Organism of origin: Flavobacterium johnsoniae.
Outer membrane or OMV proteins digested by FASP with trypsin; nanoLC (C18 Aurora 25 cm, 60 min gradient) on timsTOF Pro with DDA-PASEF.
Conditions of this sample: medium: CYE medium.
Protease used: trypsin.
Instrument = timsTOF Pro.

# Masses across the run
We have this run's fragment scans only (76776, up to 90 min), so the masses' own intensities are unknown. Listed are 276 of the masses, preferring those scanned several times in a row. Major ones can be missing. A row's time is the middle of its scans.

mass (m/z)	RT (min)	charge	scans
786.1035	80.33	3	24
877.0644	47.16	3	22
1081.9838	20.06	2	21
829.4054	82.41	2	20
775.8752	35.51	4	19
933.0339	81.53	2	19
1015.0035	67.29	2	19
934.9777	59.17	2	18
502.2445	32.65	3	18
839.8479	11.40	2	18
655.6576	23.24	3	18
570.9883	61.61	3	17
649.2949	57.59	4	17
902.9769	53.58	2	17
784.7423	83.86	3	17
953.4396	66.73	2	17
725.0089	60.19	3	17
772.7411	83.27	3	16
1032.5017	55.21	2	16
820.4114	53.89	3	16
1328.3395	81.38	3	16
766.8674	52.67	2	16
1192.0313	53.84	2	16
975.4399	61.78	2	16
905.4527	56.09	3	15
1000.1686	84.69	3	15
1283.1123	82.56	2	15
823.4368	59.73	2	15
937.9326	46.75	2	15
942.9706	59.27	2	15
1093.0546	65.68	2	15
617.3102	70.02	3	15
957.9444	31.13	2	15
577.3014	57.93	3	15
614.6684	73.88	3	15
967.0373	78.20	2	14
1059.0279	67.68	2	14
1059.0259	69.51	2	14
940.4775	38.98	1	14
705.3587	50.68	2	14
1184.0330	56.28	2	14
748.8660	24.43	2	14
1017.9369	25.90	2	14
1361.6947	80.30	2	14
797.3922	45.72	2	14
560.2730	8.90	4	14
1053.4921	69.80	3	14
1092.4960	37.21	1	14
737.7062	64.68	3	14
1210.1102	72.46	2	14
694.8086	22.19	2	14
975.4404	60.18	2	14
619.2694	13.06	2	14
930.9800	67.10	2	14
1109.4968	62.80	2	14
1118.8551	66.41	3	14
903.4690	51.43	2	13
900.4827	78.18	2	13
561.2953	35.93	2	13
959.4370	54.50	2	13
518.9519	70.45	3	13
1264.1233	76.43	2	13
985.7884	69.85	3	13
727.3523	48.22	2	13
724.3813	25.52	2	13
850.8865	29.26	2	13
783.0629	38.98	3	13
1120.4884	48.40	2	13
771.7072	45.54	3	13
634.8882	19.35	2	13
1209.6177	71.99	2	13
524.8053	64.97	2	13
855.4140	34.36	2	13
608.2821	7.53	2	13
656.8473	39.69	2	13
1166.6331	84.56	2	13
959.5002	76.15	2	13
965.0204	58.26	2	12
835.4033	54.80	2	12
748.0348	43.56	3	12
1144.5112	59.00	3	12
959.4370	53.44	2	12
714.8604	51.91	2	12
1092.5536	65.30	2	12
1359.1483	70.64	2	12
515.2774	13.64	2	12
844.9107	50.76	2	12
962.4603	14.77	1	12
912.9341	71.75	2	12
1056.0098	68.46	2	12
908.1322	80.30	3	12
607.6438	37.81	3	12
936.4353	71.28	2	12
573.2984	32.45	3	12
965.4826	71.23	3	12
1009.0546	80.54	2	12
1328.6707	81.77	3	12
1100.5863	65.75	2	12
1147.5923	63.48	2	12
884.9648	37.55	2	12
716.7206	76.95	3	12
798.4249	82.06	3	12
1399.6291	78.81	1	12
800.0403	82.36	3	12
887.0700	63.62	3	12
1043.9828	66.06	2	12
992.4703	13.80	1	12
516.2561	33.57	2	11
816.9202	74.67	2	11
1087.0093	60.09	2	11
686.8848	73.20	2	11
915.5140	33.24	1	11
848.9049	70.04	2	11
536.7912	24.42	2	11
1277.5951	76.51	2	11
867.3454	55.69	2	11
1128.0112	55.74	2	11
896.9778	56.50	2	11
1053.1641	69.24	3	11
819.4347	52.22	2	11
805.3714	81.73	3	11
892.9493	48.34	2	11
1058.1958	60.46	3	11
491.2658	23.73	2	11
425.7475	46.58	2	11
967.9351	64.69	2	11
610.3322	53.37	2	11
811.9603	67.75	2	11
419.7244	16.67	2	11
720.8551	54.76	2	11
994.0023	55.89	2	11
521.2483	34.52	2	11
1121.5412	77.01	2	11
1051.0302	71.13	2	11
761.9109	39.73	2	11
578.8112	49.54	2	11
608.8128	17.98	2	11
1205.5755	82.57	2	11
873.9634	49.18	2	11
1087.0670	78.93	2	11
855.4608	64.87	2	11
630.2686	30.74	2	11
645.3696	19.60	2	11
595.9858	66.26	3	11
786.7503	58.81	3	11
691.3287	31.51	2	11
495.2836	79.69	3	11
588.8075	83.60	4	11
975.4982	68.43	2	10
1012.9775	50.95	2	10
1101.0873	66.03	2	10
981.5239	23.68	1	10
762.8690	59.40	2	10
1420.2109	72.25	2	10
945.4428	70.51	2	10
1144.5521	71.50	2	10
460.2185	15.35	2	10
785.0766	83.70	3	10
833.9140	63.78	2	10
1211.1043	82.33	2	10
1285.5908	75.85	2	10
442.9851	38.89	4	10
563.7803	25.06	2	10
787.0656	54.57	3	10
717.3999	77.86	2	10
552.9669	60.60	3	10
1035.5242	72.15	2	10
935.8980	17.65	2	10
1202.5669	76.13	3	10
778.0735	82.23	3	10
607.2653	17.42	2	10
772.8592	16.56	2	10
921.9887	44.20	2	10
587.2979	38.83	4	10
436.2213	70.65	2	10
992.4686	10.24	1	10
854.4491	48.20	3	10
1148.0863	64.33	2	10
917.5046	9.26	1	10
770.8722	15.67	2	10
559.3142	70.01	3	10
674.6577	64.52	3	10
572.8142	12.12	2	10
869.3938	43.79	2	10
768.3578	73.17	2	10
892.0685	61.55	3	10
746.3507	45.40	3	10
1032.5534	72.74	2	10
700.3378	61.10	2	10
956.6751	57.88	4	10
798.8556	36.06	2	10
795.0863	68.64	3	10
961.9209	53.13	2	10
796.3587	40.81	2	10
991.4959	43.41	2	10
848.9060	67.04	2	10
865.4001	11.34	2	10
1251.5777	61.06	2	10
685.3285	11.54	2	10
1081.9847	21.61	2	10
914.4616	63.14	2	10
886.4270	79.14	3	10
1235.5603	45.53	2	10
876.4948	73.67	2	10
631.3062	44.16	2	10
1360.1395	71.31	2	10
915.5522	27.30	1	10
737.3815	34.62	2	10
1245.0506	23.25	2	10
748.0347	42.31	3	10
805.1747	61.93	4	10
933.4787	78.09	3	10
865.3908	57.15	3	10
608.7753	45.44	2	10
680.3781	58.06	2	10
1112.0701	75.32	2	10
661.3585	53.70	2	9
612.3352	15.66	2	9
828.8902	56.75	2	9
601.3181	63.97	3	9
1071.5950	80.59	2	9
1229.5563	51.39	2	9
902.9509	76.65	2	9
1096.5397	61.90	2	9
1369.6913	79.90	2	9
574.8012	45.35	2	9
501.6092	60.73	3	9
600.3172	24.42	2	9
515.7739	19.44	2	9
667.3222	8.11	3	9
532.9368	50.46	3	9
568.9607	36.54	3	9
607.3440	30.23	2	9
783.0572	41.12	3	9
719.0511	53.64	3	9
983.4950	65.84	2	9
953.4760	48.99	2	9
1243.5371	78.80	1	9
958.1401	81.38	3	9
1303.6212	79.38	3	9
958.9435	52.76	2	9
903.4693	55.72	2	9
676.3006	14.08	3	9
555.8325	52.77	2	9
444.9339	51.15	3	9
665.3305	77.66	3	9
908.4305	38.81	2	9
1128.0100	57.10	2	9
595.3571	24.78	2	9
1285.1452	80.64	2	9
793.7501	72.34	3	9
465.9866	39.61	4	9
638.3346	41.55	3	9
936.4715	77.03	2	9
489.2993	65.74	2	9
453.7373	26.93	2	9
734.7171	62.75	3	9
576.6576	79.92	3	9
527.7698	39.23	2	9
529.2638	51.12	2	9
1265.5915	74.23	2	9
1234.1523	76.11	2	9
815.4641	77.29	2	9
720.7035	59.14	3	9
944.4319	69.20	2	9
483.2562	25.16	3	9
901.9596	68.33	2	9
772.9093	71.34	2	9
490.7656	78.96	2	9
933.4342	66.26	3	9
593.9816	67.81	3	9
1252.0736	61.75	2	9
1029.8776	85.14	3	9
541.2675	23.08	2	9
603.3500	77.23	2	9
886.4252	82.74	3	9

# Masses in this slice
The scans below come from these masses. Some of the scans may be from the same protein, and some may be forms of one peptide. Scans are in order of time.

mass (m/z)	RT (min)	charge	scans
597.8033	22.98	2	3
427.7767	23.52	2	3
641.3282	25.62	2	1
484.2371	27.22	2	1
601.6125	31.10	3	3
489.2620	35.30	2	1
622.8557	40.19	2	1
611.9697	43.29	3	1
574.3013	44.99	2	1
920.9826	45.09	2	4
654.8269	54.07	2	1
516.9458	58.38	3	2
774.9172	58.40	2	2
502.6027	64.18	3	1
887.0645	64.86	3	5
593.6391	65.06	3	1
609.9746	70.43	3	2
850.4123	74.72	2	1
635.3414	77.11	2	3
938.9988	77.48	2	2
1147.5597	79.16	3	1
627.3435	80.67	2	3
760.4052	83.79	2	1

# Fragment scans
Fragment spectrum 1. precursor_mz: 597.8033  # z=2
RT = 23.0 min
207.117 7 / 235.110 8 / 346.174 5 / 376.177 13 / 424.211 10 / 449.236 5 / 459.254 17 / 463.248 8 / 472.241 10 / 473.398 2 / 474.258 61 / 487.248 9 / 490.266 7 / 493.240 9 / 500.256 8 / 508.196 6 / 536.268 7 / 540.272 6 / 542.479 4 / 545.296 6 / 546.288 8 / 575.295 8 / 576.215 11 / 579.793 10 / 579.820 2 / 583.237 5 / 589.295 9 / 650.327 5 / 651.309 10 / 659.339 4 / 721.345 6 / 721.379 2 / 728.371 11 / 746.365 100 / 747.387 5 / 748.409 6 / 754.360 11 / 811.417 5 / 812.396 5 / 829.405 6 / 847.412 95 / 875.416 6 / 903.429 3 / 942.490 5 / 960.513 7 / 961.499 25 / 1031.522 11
What each peak is:
474.258 → y4
545.296 → y5 +A
659.339 → y6 +N
746.365 → y7 +S
847.412 → y8 +T
424.211 → y8(2+)
960.513 → y9 +L
1031.522 → y10 +A
235.110 → b2 +YA
449.236 → b4 +LT
536.268 → b5 +S
650.327 → b6 +N
721.345 → b7 +A
728.371 → y7-H2O
829.405 → y8-H2O
942.490 → y9-H2O
472.241 → y9-NH3(2+)
589.295 → precursor-NH3(2+)
Candidate sequences:
1) YALTSNAPETK	almost certain

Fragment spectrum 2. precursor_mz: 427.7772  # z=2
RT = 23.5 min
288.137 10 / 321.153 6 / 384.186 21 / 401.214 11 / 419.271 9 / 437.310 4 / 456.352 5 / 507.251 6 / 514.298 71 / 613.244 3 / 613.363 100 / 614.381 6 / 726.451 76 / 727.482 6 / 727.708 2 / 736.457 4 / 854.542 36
What each peak is:
401.214 → y3 +PER
514.298 → y4 +L
613.363 → y5 +V
726.451 → y6 +L
384.186 → y3-NH3
437.310 → b4-NH3
419.271 → precursor-NH3(2+)
854.542 → precursor
Candidate sequences:
1) KLVLPER	almost certain

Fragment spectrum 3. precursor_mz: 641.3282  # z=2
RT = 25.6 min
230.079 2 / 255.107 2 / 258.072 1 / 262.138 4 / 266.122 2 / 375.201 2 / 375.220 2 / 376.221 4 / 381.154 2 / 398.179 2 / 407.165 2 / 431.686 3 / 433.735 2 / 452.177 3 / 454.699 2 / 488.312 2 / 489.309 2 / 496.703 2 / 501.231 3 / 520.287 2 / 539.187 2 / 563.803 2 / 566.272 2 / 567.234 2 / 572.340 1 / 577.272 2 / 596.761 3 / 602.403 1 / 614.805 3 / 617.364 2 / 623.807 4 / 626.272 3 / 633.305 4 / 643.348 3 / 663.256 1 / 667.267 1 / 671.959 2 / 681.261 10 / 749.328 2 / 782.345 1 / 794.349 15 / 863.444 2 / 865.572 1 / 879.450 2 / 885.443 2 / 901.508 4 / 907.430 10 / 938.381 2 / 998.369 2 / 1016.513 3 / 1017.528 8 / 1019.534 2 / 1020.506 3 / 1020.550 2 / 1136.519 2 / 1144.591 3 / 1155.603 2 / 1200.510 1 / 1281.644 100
What each peak is:
262.138 → y2 +DK
375.220 → y3 +I
488.312 → y4 +I
901.508 → y8
1016.513 → y9 +D
1144.591 → y10 +Q
266.122 → b2 +HQ
381.154 → b3 +D
681.261 → b6 +AND
794.349 → b7 +I
907.430 → b8 +I
1020.506 → b9 +I
663.256 → b6-H2O
1281.644 → precursor
Candidate sequences:
1) HQDANDIIIDK	almost certain

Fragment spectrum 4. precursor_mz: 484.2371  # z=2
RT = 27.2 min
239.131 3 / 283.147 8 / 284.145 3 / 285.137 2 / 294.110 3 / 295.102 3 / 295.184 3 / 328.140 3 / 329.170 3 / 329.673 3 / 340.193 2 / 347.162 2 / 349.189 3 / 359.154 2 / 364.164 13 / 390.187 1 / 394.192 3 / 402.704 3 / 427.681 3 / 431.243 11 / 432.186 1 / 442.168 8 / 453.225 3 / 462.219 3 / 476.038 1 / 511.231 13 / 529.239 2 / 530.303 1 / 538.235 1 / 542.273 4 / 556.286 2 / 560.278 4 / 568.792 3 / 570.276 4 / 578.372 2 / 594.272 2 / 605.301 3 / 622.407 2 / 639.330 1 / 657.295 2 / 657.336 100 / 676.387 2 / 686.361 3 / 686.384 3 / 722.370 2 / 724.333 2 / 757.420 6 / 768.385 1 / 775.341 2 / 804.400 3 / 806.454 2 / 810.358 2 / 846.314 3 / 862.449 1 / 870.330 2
What each peak is:
431.243 → y3 +HFK
560.278 → y4 +E
657.336 → y5 +P
329.170 → y5(2+)
804.400 → y6 +F
402.704 → y6(2+)
542.273 → y4-H2O
639.330 → y5-H2O
394.192 → y6-NH3(2+)
390.187 → b3-H2O
283.147 → a2
511.231 → int. FPEH
Candidate sequences:
1) YFPEHFK	almost certain

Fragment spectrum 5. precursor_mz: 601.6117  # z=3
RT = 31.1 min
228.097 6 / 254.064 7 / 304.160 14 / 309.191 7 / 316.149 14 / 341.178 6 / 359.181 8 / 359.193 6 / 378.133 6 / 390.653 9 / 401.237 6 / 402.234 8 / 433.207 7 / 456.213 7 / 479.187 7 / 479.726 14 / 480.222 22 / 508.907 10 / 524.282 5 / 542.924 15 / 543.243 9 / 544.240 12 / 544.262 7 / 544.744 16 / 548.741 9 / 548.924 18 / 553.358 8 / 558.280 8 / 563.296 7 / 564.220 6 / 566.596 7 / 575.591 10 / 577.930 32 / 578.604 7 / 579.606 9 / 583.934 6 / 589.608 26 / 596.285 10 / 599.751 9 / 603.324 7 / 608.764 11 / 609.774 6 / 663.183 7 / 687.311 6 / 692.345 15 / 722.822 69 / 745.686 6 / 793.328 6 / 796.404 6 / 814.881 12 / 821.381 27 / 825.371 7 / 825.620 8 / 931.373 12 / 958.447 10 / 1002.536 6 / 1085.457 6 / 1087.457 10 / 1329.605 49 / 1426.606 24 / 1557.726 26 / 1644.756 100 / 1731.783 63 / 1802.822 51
What each peak is:
304.160 → y2 +ER
433.207 → y3 +E
821.381 → y6 +MEK
958.447 → y7 +H
479.726 → y7(2+)
544.240 → y8(2+) +E
608.764 → y9(2+) +E
1329.605 → y10 +L
722.822 → y11(2+) +D
1557.726 → y12 +L
1644.756 → y13 +S
548.924 → y13(3+)
1731.783 → y14 +S
577.930 → y14(3+)
359.193 → b4
544.262 → y4-NH3
599.751 → y9-H2O(2+)
1426.606 → y11-H2O
228.097 → b3-H2O
341.178 → b4-H2O
456.213 → b5-H2O
1802.822 → precursor
316.149 → int. SLD
Candidate sequences:
1) ASSLDLEEHMEKEER	almost certain

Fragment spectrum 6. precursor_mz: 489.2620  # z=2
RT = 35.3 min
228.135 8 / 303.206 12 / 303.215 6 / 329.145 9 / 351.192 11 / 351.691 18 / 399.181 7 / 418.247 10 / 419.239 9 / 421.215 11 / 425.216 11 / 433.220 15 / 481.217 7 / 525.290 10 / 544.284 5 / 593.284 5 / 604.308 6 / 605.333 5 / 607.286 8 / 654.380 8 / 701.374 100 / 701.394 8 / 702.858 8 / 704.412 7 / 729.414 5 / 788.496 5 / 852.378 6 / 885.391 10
What each peak is:
303.215 → y2 +KR
418.247 → y3 +D
701.374 → y5 +PW
351.192 → y5(2+)
Candidate sequences:
1) LYPWDKR	highly likely

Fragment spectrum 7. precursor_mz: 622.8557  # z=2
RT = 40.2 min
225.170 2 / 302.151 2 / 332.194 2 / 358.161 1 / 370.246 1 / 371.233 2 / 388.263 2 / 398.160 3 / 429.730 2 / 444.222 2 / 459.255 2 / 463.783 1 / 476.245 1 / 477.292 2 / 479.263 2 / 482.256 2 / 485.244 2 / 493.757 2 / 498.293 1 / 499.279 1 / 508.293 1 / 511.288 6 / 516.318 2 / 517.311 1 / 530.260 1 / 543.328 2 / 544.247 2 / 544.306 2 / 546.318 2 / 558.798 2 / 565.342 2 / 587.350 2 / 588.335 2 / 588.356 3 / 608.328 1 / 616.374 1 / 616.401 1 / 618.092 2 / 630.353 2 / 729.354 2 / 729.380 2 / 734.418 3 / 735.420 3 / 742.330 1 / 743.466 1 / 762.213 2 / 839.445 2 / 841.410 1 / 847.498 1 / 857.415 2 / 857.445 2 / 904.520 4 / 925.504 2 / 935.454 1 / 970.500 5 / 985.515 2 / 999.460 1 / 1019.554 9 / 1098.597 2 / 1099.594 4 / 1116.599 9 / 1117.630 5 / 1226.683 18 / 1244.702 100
What each peak is:
388.263 → y3 +QLK
516.318 → y4 +Q
587.350 → y5 +A
734.418 → y6 +F
847.498 → y7 +L
904.520 → y8 +G
1019.554 → y9 +D
1116.599 → y10 +P
558.798 → y10(2+)
511.288 → b5
729.380 → b7 +FA
857.445 → b8 +Q
985.515 → b9 +Q
1098.597 → b10 +L
370.246 → y3-H2O
371.233 → y3-NH3
499.279 → y4-NH3
1099.594 → y10-NH3
839.445 → b8-H2O
1244.702 → precursor
332.194 → int. LFA
530.260 → int. PDGLF
Candidate sequences:
1) KPDGLFAQQLK	almost certain

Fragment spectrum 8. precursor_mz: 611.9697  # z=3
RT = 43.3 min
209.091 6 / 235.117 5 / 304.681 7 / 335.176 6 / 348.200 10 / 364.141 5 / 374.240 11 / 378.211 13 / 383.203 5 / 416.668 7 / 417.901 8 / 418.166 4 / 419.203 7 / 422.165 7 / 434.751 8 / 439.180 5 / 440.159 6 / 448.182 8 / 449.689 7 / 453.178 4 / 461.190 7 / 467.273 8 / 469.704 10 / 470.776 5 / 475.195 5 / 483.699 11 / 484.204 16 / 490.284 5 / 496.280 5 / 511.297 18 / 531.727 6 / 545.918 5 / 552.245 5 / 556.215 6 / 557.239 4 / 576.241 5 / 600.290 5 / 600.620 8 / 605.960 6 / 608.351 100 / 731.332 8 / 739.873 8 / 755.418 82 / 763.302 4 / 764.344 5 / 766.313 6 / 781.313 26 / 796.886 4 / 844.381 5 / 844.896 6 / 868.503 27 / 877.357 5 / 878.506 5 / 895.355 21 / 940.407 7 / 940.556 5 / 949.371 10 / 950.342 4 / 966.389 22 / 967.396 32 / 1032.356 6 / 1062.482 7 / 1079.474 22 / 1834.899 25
What each peak is:
374.240 → y3 +INK
511.297 → y4 +H
608.351 → y5 +P
304.681 → y5(2+)
755.418 → y6 +F
378.211 → y6(2+)
868.503 → y7 +I
434.751 → y7(2+)
552.245 → b5
781.313 → b7 +ND
895.355 → b8 +N
448.182 → b8(2+)
966.389 → b9 +A
483.699 → b9(2+)
1079.474 → b10 +I
763.302 → b7-H2O
439.180 → b8-H2O(2+)
949.371 → b9-NH3
531.727 → b10-NH3(2+)
605.960 → precursor-H2O(3+)
235.117 → int. PH
348.200 → int. PHI
Candidate sequences:
1) EIDHGNDNAIFPHINK	almost certain

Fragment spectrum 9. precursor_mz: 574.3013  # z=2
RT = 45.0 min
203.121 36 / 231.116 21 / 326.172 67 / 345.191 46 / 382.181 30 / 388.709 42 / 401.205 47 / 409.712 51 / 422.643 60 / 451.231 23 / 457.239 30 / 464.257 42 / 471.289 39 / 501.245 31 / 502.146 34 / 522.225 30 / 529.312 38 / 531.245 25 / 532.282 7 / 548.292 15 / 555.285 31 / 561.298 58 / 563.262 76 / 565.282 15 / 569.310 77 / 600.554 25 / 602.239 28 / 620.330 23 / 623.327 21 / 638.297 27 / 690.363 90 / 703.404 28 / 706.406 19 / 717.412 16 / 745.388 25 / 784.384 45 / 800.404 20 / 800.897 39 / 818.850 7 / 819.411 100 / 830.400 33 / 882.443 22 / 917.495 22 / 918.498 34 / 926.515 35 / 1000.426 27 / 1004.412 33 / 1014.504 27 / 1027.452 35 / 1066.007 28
What each peak is:
451.231 → y3 +EFR
548.292 → y4 +P
690.363 → y6 +AA
409.712 → y7(2+) +Q
917.495 → y8 +V
231.116 → b2 +VM
800.404 → y7-H2O
401.205 → y7-NH3(2+)
203.121 → a2
Candidate sequences:
1) VMVQAAPEFR	almost certain

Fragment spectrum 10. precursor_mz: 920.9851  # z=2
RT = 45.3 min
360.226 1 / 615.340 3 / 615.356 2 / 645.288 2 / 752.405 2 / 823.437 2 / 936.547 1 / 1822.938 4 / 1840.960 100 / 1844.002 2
What each peak is:
823.437 → b6
752.405 → y13-H2O(2+)
1840.960 → precursor
Candidate sequences:
1) YRFREALGELM(ox)NVAR	about even

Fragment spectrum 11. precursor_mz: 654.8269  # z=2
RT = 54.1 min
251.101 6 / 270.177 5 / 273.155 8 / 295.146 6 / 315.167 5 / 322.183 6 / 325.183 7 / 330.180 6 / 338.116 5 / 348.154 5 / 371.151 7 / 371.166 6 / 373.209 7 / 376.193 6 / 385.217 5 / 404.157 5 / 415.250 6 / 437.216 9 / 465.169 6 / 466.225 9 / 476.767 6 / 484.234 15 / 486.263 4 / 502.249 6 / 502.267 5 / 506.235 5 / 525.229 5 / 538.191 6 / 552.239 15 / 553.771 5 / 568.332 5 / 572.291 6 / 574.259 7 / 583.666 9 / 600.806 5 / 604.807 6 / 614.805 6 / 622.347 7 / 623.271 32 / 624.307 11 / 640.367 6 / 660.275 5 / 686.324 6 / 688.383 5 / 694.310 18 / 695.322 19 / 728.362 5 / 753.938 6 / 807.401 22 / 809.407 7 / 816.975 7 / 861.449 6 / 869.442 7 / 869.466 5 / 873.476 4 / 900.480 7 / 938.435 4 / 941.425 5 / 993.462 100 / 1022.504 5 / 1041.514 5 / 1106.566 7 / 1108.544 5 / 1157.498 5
What each peak is:
322.183 → y2 +FR
437.216 → y3 +D
552.239 → y4 +N(deam)
623.271 → y5 +A
694.310 → y6 +A
807.401 → y7 +I
993.462 → y9 +GE
1106.566 → y10 +I
553.771 → y10(2+)
373.209 → b4
502.249 → b5 +E
484.234 → b5-H2O
Candidate sequences:
1) TTIGEIAAN(deam)DFR	almost certain

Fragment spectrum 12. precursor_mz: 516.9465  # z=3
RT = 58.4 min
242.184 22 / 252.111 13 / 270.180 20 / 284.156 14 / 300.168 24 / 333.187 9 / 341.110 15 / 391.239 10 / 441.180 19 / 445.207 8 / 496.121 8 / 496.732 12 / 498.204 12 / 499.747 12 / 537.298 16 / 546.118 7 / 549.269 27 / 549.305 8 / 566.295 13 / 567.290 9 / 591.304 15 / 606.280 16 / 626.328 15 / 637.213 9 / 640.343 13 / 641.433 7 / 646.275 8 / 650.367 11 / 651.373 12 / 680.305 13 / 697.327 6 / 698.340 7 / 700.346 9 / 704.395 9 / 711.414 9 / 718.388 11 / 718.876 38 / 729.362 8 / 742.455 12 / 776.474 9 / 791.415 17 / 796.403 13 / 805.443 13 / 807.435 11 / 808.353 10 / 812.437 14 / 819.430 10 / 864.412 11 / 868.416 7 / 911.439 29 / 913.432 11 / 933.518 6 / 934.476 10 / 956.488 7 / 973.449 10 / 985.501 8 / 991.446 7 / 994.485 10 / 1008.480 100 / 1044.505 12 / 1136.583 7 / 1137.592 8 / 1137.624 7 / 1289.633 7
What each peak is:
566.295 → y4
697.327 → y5 +M
796.403 → y6 +V
911.439 → y7 +D
1008.480 → y8 +P
1136.583 → y9 +K
718.388 → y11(2+) +WL
300.168 → b2 +IW
549.269 → y4-NH3
680.305 → y5-NH3
991.446 → y8-NH3
1137.592 → y9 13C
Candidate sequences:
1) IWLKPDVMQQYK	almost certain

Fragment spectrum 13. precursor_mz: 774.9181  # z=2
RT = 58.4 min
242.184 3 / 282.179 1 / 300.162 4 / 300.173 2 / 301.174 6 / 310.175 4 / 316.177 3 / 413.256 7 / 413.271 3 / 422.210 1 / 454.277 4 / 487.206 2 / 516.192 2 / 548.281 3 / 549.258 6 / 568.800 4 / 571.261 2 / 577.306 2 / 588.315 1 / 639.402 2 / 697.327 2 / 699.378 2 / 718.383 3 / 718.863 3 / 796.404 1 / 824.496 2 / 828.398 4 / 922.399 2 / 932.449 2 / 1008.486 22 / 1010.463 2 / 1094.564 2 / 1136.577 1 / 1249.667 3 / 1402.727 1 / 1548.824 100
The same neutral mass as scan 12, at another charge and at about the same time. Recurring here: that scan's b2, y5, y6, y8, y9 and y11(2+).
What each peak is:
310.175 → y2 +YK
697.327 → y5 +MQQ
796.404 → y6 +V
1008.486 → y8 +PD
1136.577 → y9 +K
568.800 → y9(2+)
1249.667 → y10 +L
718.383 → y11(2+) +W
300.173 → b2 +IW
413.256 → b3 +L
1402.727 → b11
548.281 → y4-H2O
1094.564 → b9-NH3
1548.824 → precursor
571.261 → int. PDVMQ
Candidate sequences:
1) IWLKPDVMQQYK	almost certain

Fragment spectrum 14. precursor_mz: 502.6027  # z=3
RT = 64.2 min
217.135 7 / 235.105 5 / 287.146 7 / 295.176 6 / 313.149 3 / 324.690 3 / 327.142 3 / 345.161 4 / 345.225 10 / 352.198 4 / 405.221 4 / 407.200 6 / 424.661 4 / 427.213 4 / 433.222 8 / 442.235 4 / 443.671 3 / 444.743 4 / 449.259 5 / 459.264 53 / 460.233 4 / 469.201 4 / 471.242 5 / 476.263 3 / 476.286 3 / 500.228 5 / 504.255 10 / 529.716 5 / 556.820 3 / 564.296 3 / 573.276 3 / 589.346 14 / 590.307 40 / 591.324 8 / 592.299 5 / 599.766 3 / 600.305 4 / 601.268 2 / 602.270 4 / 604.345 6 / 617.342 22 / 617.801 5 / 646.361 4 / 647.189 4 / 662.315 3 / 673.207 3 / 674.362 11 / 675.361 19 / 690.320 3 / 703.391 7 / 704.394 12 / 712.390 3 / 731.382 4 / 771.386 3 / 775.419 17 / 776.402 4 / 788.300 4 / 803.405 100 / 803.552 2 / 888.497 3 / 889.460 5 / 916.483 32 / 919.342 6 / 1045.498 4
What each peak is:
345.225 → y3 +VAR
459.264 → y4 +N
590.307 → y5 +M
703.391 → y6 +L
352.198 → y6(2+)
889.460 → y8 +GE
433.222 → b3 +FRE
504.255 → b4 +A
617.342 → b5 +L
674.362 → b6 +G
803.405 → b7 +E
916.483 → b8 +L
442.235 → y4-NH3
573.276 → y5-NH3
287.146 → b2-NH3
600.305 → b5-NH3
405.221 → a3
476.263 → a4
589.346 → a5
888.497 → a8
345.161 → int. MNV
Candidate sequences:
1) FREALGELMNVAR	almost certain

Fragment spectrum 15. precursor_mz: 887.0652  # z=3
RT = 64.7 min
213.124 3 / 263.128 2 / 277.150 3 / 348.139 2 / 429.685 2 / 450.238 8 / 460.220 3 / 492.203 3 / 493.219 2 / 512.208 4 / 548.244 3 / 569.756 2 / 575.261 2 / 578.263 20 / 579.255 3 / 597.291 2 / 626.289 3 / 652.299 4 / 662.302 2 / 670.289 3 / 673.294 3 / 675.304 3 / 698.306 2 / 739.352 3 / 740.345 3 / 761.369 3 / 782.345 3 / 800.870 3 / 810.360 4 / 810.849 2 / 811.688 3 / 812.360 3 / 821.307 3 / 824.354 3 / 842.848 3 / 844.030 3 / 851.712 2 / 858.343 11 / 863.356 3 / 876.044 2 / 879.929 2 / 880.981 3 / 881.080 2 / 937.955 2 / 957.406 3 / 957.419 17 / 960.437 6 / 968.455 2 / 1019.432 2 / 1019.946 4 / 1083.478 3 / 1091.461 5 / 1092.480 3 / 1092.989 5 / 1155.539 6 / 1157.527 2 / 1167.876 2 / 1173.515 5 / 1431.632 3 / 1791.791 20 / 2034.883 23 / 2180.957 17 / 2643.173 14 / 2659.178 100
What each peak is: no ion series assigned
Candidate sequences: none found

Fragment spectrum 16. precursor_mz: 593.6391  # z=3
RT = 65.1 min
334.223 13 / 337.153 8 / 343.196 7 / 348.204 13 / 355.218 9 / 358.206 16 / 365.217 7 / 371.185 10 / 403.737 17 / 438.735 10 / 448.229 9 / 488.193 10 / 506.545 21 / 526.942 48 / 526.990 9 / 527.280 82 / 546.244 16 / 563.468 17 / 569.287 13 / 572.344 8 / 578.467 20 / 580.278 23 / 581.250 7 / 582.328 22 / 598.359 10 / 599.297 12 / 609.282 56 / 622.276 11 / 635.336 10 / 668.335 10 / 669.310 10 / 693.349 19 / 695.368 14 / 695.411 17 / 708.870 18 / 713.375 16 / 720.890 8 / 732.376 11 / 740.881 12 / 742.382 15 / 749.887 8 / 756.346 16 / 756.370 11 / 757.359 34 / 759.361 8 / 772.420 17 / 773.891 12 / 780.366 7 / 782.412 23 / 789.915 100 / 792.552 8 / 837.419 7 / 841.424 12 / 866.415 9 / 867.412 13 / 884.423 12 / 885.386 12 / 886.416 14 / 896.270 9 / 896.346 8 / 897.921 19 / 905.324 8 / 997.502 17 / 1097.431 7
What each peak is:
365.217 → y3 +FAK
609.282 → y5 +ED
756.346 → y6 +F
884.423 → y7 +Q
997.502 → y8 +I
789.915 → y13(2+)
526.942 → y13(3+)
669.310 → b6
782.412 → b7 +L
866.415 → y7-H2O
732.376 → y12-H2O(2+)
582.328 → int. PQKDL
695.411 → int. PQKDLI
527.280 → y13(3+) 13C
Candidate sequences:
1) AEPQKDLIQFEDFAK	almost certain

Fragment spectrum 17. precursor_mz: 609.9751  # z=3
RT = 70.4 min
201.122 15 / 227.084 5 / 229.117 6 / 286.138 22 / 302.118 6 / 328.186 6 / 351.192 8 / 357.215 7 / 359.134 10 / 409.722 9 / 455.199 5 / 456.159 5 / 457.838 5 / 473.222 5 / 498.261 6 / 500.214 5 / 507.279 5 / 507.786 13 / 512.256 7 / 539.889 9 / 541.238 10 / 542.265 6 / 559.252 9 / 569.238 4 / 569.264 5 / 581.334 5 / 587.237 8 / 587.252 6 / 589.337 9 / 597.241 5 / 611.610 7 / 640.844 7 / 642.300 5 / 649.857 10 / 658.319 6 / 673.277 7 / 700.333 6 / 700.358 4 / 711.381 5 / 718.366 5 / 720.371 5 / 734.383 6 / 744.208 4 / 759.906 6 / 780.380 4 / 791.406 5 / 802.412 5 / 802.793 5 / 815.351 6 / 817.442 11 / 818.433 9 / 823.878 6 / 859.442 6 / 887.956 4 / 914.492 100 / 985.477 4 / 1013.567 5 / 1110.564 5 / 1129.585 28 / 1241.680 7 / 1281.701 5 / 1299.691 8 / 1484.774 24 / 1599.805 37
What each peak is:
589.337 → y6
718.366 → y7 +E
817.442 → y8 +V
914.492 → y9 +P
1013.567 → y10 +V
507.279 → y10(2+)
1241.680 → y12 +ID
649.857 → y13(2+) +G
1484.774 → y14 +W
1599.805 → y15 +D
229.117 → b2 +DL
587.252 → b5 +DWG
700.333 → b6 +I
815.351 → b7 +D
1110.564 → b10 +VPV
700.358 → y7-H2O
640.844 → y13-H2O(2+)
734.383 → y14-NH3(2+)
791.406 → y15-H2O(2+)
569.238 → b5-H2O
201.122 → a2
559.252 → a5
286.138 → int. GID
328.186 → int. IDV
359.134 → int. DWG
Candidate sequences:
1) DLDWGIDVPVEGAEGKK	almost certain

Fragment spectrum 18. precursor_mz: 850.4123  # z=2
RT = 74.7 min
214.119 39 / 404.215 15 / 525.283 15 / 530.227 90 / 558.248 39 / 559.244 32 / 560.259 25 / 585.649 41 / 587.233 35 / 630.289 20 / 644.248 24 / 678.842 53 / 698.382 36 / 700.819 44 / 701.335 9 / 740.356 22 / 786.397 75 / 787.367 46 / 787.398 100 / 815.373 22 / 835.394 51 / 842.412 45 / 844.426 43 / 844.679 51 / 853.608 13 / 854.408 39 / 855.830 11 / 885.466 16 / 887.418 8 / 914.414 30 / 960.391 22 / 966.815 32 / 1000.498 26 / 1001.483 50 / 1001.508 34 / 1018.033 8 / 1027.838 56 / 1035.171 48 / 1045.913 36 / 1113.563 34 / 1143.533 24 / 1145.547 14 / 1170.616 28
Compared with scan 17, the neutral mass is about 128.09 Da lighter. Moved by the same mass: that scan's y9 to 786.397 (y8 here), y10 to 885.466 (y9 here), y12 to 1113.563 (y11 here).
What each peak is:
404.215 → y4
786.397 → y8
885.466 → y9 +V
1000.498 → y10 +D
1113.563 → y11 +I
1170.616 → y12 +G
678.842 → y13(2+) +W
530.227 → b4
815.373 → b7 +GID
914.414 → b8 +V
787.367 → a7
Candidate sequences:
1) DLDWGIDVPVEGAEGK	highly likely

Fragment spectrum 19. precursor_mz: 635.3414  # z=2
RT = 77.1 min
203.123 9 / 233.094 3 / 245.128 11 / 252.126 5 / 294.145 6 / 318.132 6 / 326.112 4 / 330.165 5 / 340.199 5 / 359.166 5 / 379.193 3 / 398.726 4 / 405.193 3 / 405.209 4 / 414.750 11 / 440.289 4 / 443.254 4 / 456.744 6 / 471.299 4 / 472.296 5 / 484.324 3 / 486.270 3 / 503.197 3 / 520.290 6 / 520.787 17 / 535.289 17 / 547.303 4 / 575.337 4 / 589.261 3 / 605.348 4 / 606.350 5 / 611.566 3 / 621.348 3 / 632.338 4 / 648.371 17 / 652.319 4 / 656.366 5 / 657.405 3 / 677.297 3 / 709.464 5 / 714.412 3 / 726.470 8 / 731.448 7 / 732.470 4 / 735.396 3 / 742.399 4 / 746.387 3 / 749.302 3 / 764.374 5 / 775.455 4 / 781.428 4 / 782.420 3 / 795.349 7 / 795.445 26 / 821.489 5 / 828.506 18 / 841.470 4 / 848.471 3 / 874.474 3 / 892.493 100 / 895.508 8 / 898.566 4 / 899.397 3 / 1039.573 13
What each peak is:
294.145 → y2 +M(ox)K
535.289 → y4 +IQ
648.371 → y5 +I
795.445 → y6 +F
892.493 → y7 +P
1039.573 → y8 +F
520.290 → y8(2+)
735.396 → b6
848.471 → b7 +I
731.448 → y6-CH4SO
203.123 → a2
245.128 → int. FP
471.299 → int. PFII
746.387 → int. PFIIQM(ox)
Candidate sequences:
1) VMFPFIIQM(ox)K	almost certain

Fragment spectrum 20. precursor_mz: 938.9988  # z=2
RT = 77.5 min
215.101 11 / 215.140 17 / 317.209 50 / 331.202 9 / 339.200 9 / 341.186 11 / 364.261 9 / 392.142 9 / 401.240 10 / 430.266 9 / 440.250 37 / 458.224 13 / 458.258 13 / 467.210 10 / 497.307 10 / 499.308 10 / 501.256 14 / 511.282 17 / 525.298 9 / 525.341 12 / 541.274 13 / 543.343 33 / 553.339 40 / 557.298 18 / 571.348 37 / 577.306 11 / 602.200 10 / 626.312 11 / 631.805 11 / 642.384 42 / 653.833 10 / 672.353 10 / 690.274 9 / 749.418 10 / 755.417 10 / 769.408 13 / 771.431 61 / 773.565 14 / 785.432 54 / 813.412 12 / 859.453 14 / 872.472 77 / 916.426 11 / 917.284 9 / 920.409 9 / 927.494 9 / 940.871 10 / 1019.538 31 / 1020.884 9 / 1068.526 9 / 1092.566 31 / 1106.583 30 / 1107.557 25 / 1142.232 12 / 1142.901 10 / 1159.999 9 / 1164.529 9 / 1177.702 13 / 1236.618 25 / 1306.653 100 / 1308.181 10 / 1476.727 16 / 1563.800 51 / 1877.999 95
What each peak is:
785.432 → y7
872.472 → y8 +S
1019.538 → y9 +F
1106.583 → y10 +S
1306.653 → y12 +AE
653.833 → y12(2+)
1563.800 → y15 +SGI
215.140 → b2 +TI
401.240 → b4 +VS
458.258 → b5 +G
571.348 → b6 +I
642.384 → b7 +A
771.431 → b8 +E
1092.566 → b11 +SFS
440.250 → b5-H2O
553.339 → b6-H2O
430.266 → a5
Candidate sequences:
1) TIVSGIAESFSPEEIIGK	almost certain

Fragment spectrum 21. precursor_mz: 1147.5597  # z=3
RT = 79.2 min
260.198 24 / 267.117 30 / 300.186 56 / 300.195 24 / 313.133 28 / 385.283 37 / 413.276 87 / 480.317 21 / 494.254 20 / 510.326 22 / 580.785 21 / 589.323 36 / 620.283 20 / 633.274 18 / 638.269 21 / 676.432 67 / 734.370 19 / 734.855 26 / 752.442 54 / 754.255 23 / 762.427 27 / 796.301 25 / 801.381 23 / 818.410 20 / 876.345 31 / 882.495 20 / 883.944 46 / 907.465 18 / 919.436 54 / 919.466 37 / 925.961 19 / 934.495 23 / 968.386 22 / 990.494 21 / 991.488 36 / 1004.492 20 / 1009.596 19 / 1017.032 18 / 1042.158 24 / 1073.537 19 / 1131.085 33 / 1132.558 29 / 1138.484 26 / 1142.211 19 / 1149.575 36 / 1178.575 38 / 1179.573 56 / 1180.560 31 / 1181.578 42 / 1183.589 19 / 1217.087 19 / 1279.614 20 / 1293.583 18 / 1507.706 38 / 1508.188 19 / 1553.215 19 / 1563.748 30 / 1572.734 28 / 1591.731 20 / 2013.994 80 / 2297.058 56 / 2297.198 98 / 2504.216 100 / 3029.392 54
What each peak is:
260.198 → y2 +IK
589.323 → y6
818.410 → y8 +ND
919.436 → y9 +T
990.494 → y10 +A
1178.575 → y12 +ST
1279.614 → y13 +T
300.195 → b3 +SIV
413.276 → b4 +I
510.326 → b5 +P
752.442 → b7 +LE
801.381 → y8-NH3
1073.537 → y11-H2O
580.785 → y12-H2O(2+)
2013.994 → b18-NH3
2504.216 → b23-H2O
385.283 → a4
Candidate sequences:
1) SIVIPLEEQINGVENMTYMTSTATNDGNASIK	highly likely

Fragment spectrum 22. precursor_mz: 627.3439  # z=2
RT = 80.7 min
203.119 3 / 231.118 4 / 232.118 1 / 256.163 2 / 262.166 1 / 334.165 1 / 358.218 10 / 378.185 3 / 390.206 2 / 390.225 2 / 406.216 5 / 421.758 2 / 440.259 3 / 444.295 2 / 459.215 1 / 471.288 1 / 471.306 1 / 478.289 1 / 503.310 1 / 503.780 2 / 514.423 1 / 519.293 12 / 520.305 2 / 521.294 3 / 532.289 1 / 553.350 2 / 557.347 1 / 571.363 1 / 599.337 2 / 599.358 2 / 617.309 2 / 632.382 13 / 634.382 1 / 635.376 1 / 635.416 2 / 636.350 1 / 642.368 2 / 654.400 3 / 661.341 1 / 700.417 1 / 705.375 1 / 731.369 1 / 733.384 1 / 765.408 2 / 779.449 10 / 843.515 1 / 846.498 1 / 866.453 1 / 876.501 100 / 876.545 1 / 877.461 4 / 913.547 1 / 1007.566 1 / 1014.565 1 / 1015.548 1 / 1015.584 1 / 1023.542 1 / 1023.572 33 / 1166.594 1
Relative to scan 19, this peptide measures about 16.00 Da lighter. Moved by the same mass: scan 19's y4 to 519.293, y5 to 632.382, y6 to 779.449, y7 to 876.501, y8 to 1023.572.
What each peak is:
406.216 → y3 +QMK
519.293 → y4 +I
632.382 → y5 +I
779.449 → y6 +F
390.225 → y6(2+)
876.501 → y7 +P
1023.572 → y8 +F
231.118 → b2 +VM
378.185 → b3 +F
503.780 → y8-NH3(2+)
203.119 → a2
599.358 → int. PFIIQ
Candidate sequences:
1) VMFPFIIQMK	almost certain

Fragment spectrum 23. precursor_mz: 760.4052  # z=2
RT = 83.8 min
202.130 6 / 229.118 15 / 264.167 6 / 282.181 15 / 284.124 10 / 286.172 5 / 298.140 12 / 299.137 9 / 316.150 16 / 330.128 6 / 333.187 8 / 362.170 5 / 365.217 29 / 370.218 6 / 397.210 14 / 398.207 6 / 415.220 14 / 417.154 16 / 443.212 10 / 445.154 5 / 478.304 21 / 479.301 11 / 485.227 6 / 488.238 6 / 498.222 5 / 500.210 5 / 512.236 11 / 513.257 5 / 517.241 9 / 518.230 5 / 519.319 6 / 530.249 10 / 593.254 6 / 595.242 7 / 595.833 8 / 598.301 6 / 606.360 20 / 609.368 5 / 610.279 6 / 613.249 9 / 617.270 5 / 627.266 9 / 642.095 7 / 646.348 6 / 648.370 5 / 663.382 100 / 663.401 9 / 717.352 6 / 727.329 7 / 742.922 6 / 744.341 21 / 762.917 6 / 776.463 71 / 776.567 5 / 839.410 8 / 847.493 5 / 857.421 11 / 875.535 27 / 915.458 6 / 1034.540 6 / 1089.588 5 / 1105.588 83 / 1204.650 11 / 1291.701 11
What each peak is:
365.217 → y3 +FAK
478.304 → y4 +L
606.360 → y5 +Q
663.382 → y6 +G
776.463 → y7 +I
875.535 → y8 +V
1105.588 → y10 +DD
1204.650 → y11 +V
1291.701 → y12 +S
646.348 → y12(2+)
229.118 → b2 +DL
316.150 → b3 +S
415.220 → b4 +V
530.249 → b5 +D
744.341 → b7 +DV
857.421 → b8 +I
298.140 → b3-H2O
397.210 → b4-H2O
512.236 → b5-H2O
627.266 → b6-H2O
839.410 → b8-H2O
330.128 → int. VDD
443.212 → int. DDVI
Candidate sequences:
1) DLSVDDVIGQLFAK	almost certain

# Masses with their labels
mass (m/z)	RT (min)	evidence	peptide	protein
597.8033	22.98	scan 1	YALTSNAPETK	metG
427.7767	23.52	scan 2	KLVLPER	Signal peptidase I (A5FNI1)
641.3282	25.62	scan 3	HQDANDIIIDK	metG
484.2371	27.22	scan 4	YFPEHFK	Glutamate dehydrogenase (A0A1M5S2S7)
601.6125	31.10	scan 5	ASSLDLEEHMEKEER	Regulator of cell morphogenesis and NO signaling (A0A1M6ZMF3)
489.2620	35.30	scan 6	LYPWDKR	Transporter, hydrophobe/amphiphile efflux-1 (HAE1) family (A5FCD3)
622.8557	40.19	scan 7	KPDGLFAQQLK	Glutamate dehydrogenase (A0A1M5S2S7)
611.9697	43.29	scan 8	EIDHGNDNAIFPHINK	Signal peptidase I (A5FNI1)
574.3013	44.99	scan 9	VMVQAAPEFR	Transporter, hydrophobe/amphiphile efflux-1 (HAE1) family (A5FCD3)
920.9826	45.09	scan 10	YRFREALGELM(ox)NVAR (uncertain)	metG, if the peptide is right
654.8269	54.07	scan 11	TTIGEIAAN(deam)DFR	Regulator of cell morphogenesis and NO signaling (A0A1M6ZMF3)
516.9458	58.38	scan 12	IWLKPDVMQQYK	Transporter, hydrophobe/amphiphile efflux-1 (HAE1) family (A5FCD3)
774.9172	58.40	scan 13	IWLKPDVMQQYK	Transporter, hydrophobe/amphiphile efflux-1 (HAE1) family (A5FCD3)
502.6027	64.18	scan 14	FREALGELMNVAR	metG
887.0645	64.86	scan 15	not assigned	-
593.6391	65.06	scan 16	AEPQKDLIQFEDFAK	metG
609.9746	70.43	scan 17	DLDWGIDVPVEGAEGKK	metG
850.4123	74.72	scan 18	DLDWGIDVPVEGAEGK	metG
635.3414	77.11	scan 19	VMFPFIIQM(ox)K	Regulator of cell morphogenesis and NO signaling (A0A1M6ZMF3)
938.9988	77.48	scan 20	TIVSGIAESFSPEEIIGK	metG
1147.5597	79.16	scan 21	SIVIPLEEQINGVENMTYMTSTATNDGNASIK	Transporter, hydrophobe/amphiphile efflux-1 (HAE1) family (A5FCD3)
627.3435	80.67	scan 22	VMFPFIIQMK	Regulator of cell morphogenesis and NO signaling (A0A1M6ZMF3)
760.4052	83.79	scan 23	DLSVDDVIGQLFAK	Transporter, hydrophobe/amphiphile efflux-1 (HAE1) family (A5FCD3)

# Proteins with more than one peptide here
- Scans 1, 3, 14, 16, 17, 18 and 20: 7 peptides of Methionine--tRNA ligase (metG, A5FLM7). These scans cover residues 239-255, 363-373, 446-458, 533-543, 599-613 and 646-663 of its 711 residues. Scan 10 may belong here too.
- Scans 2 and 8: 2 peptides of Signal peptidase I (Fjoh_0206, A5FNI1). These scans cover residues 276-282 and 349-364 of its 517 residues.
- Scans 4 and 7: 2 peptides of Glutamate dehydrogenase (SAMN05444388_109105, A0A1M5S2S7). These scans cover residues 76-82 and 104-114 of its 264 residues.
- Scans 5, 11, 19 and 22: 3 peptides of Regulator of cell morphogenesis and NO signaling (SAMN05444388_11232, A0A1M6ZMF3). These scans cover residues 7-18 and 124-148 of its 243 residues.
- Scans 6, 9, 12, 13, 21 and 23: 5 peptides of Transporter, hydrophobe/amphiphile efflux-1 (HAE1) family (Fjoh_4131, A5FCD3). These scans cover residues 60-91, 187-198, 630-650 and 766-775 of its 1057 residues.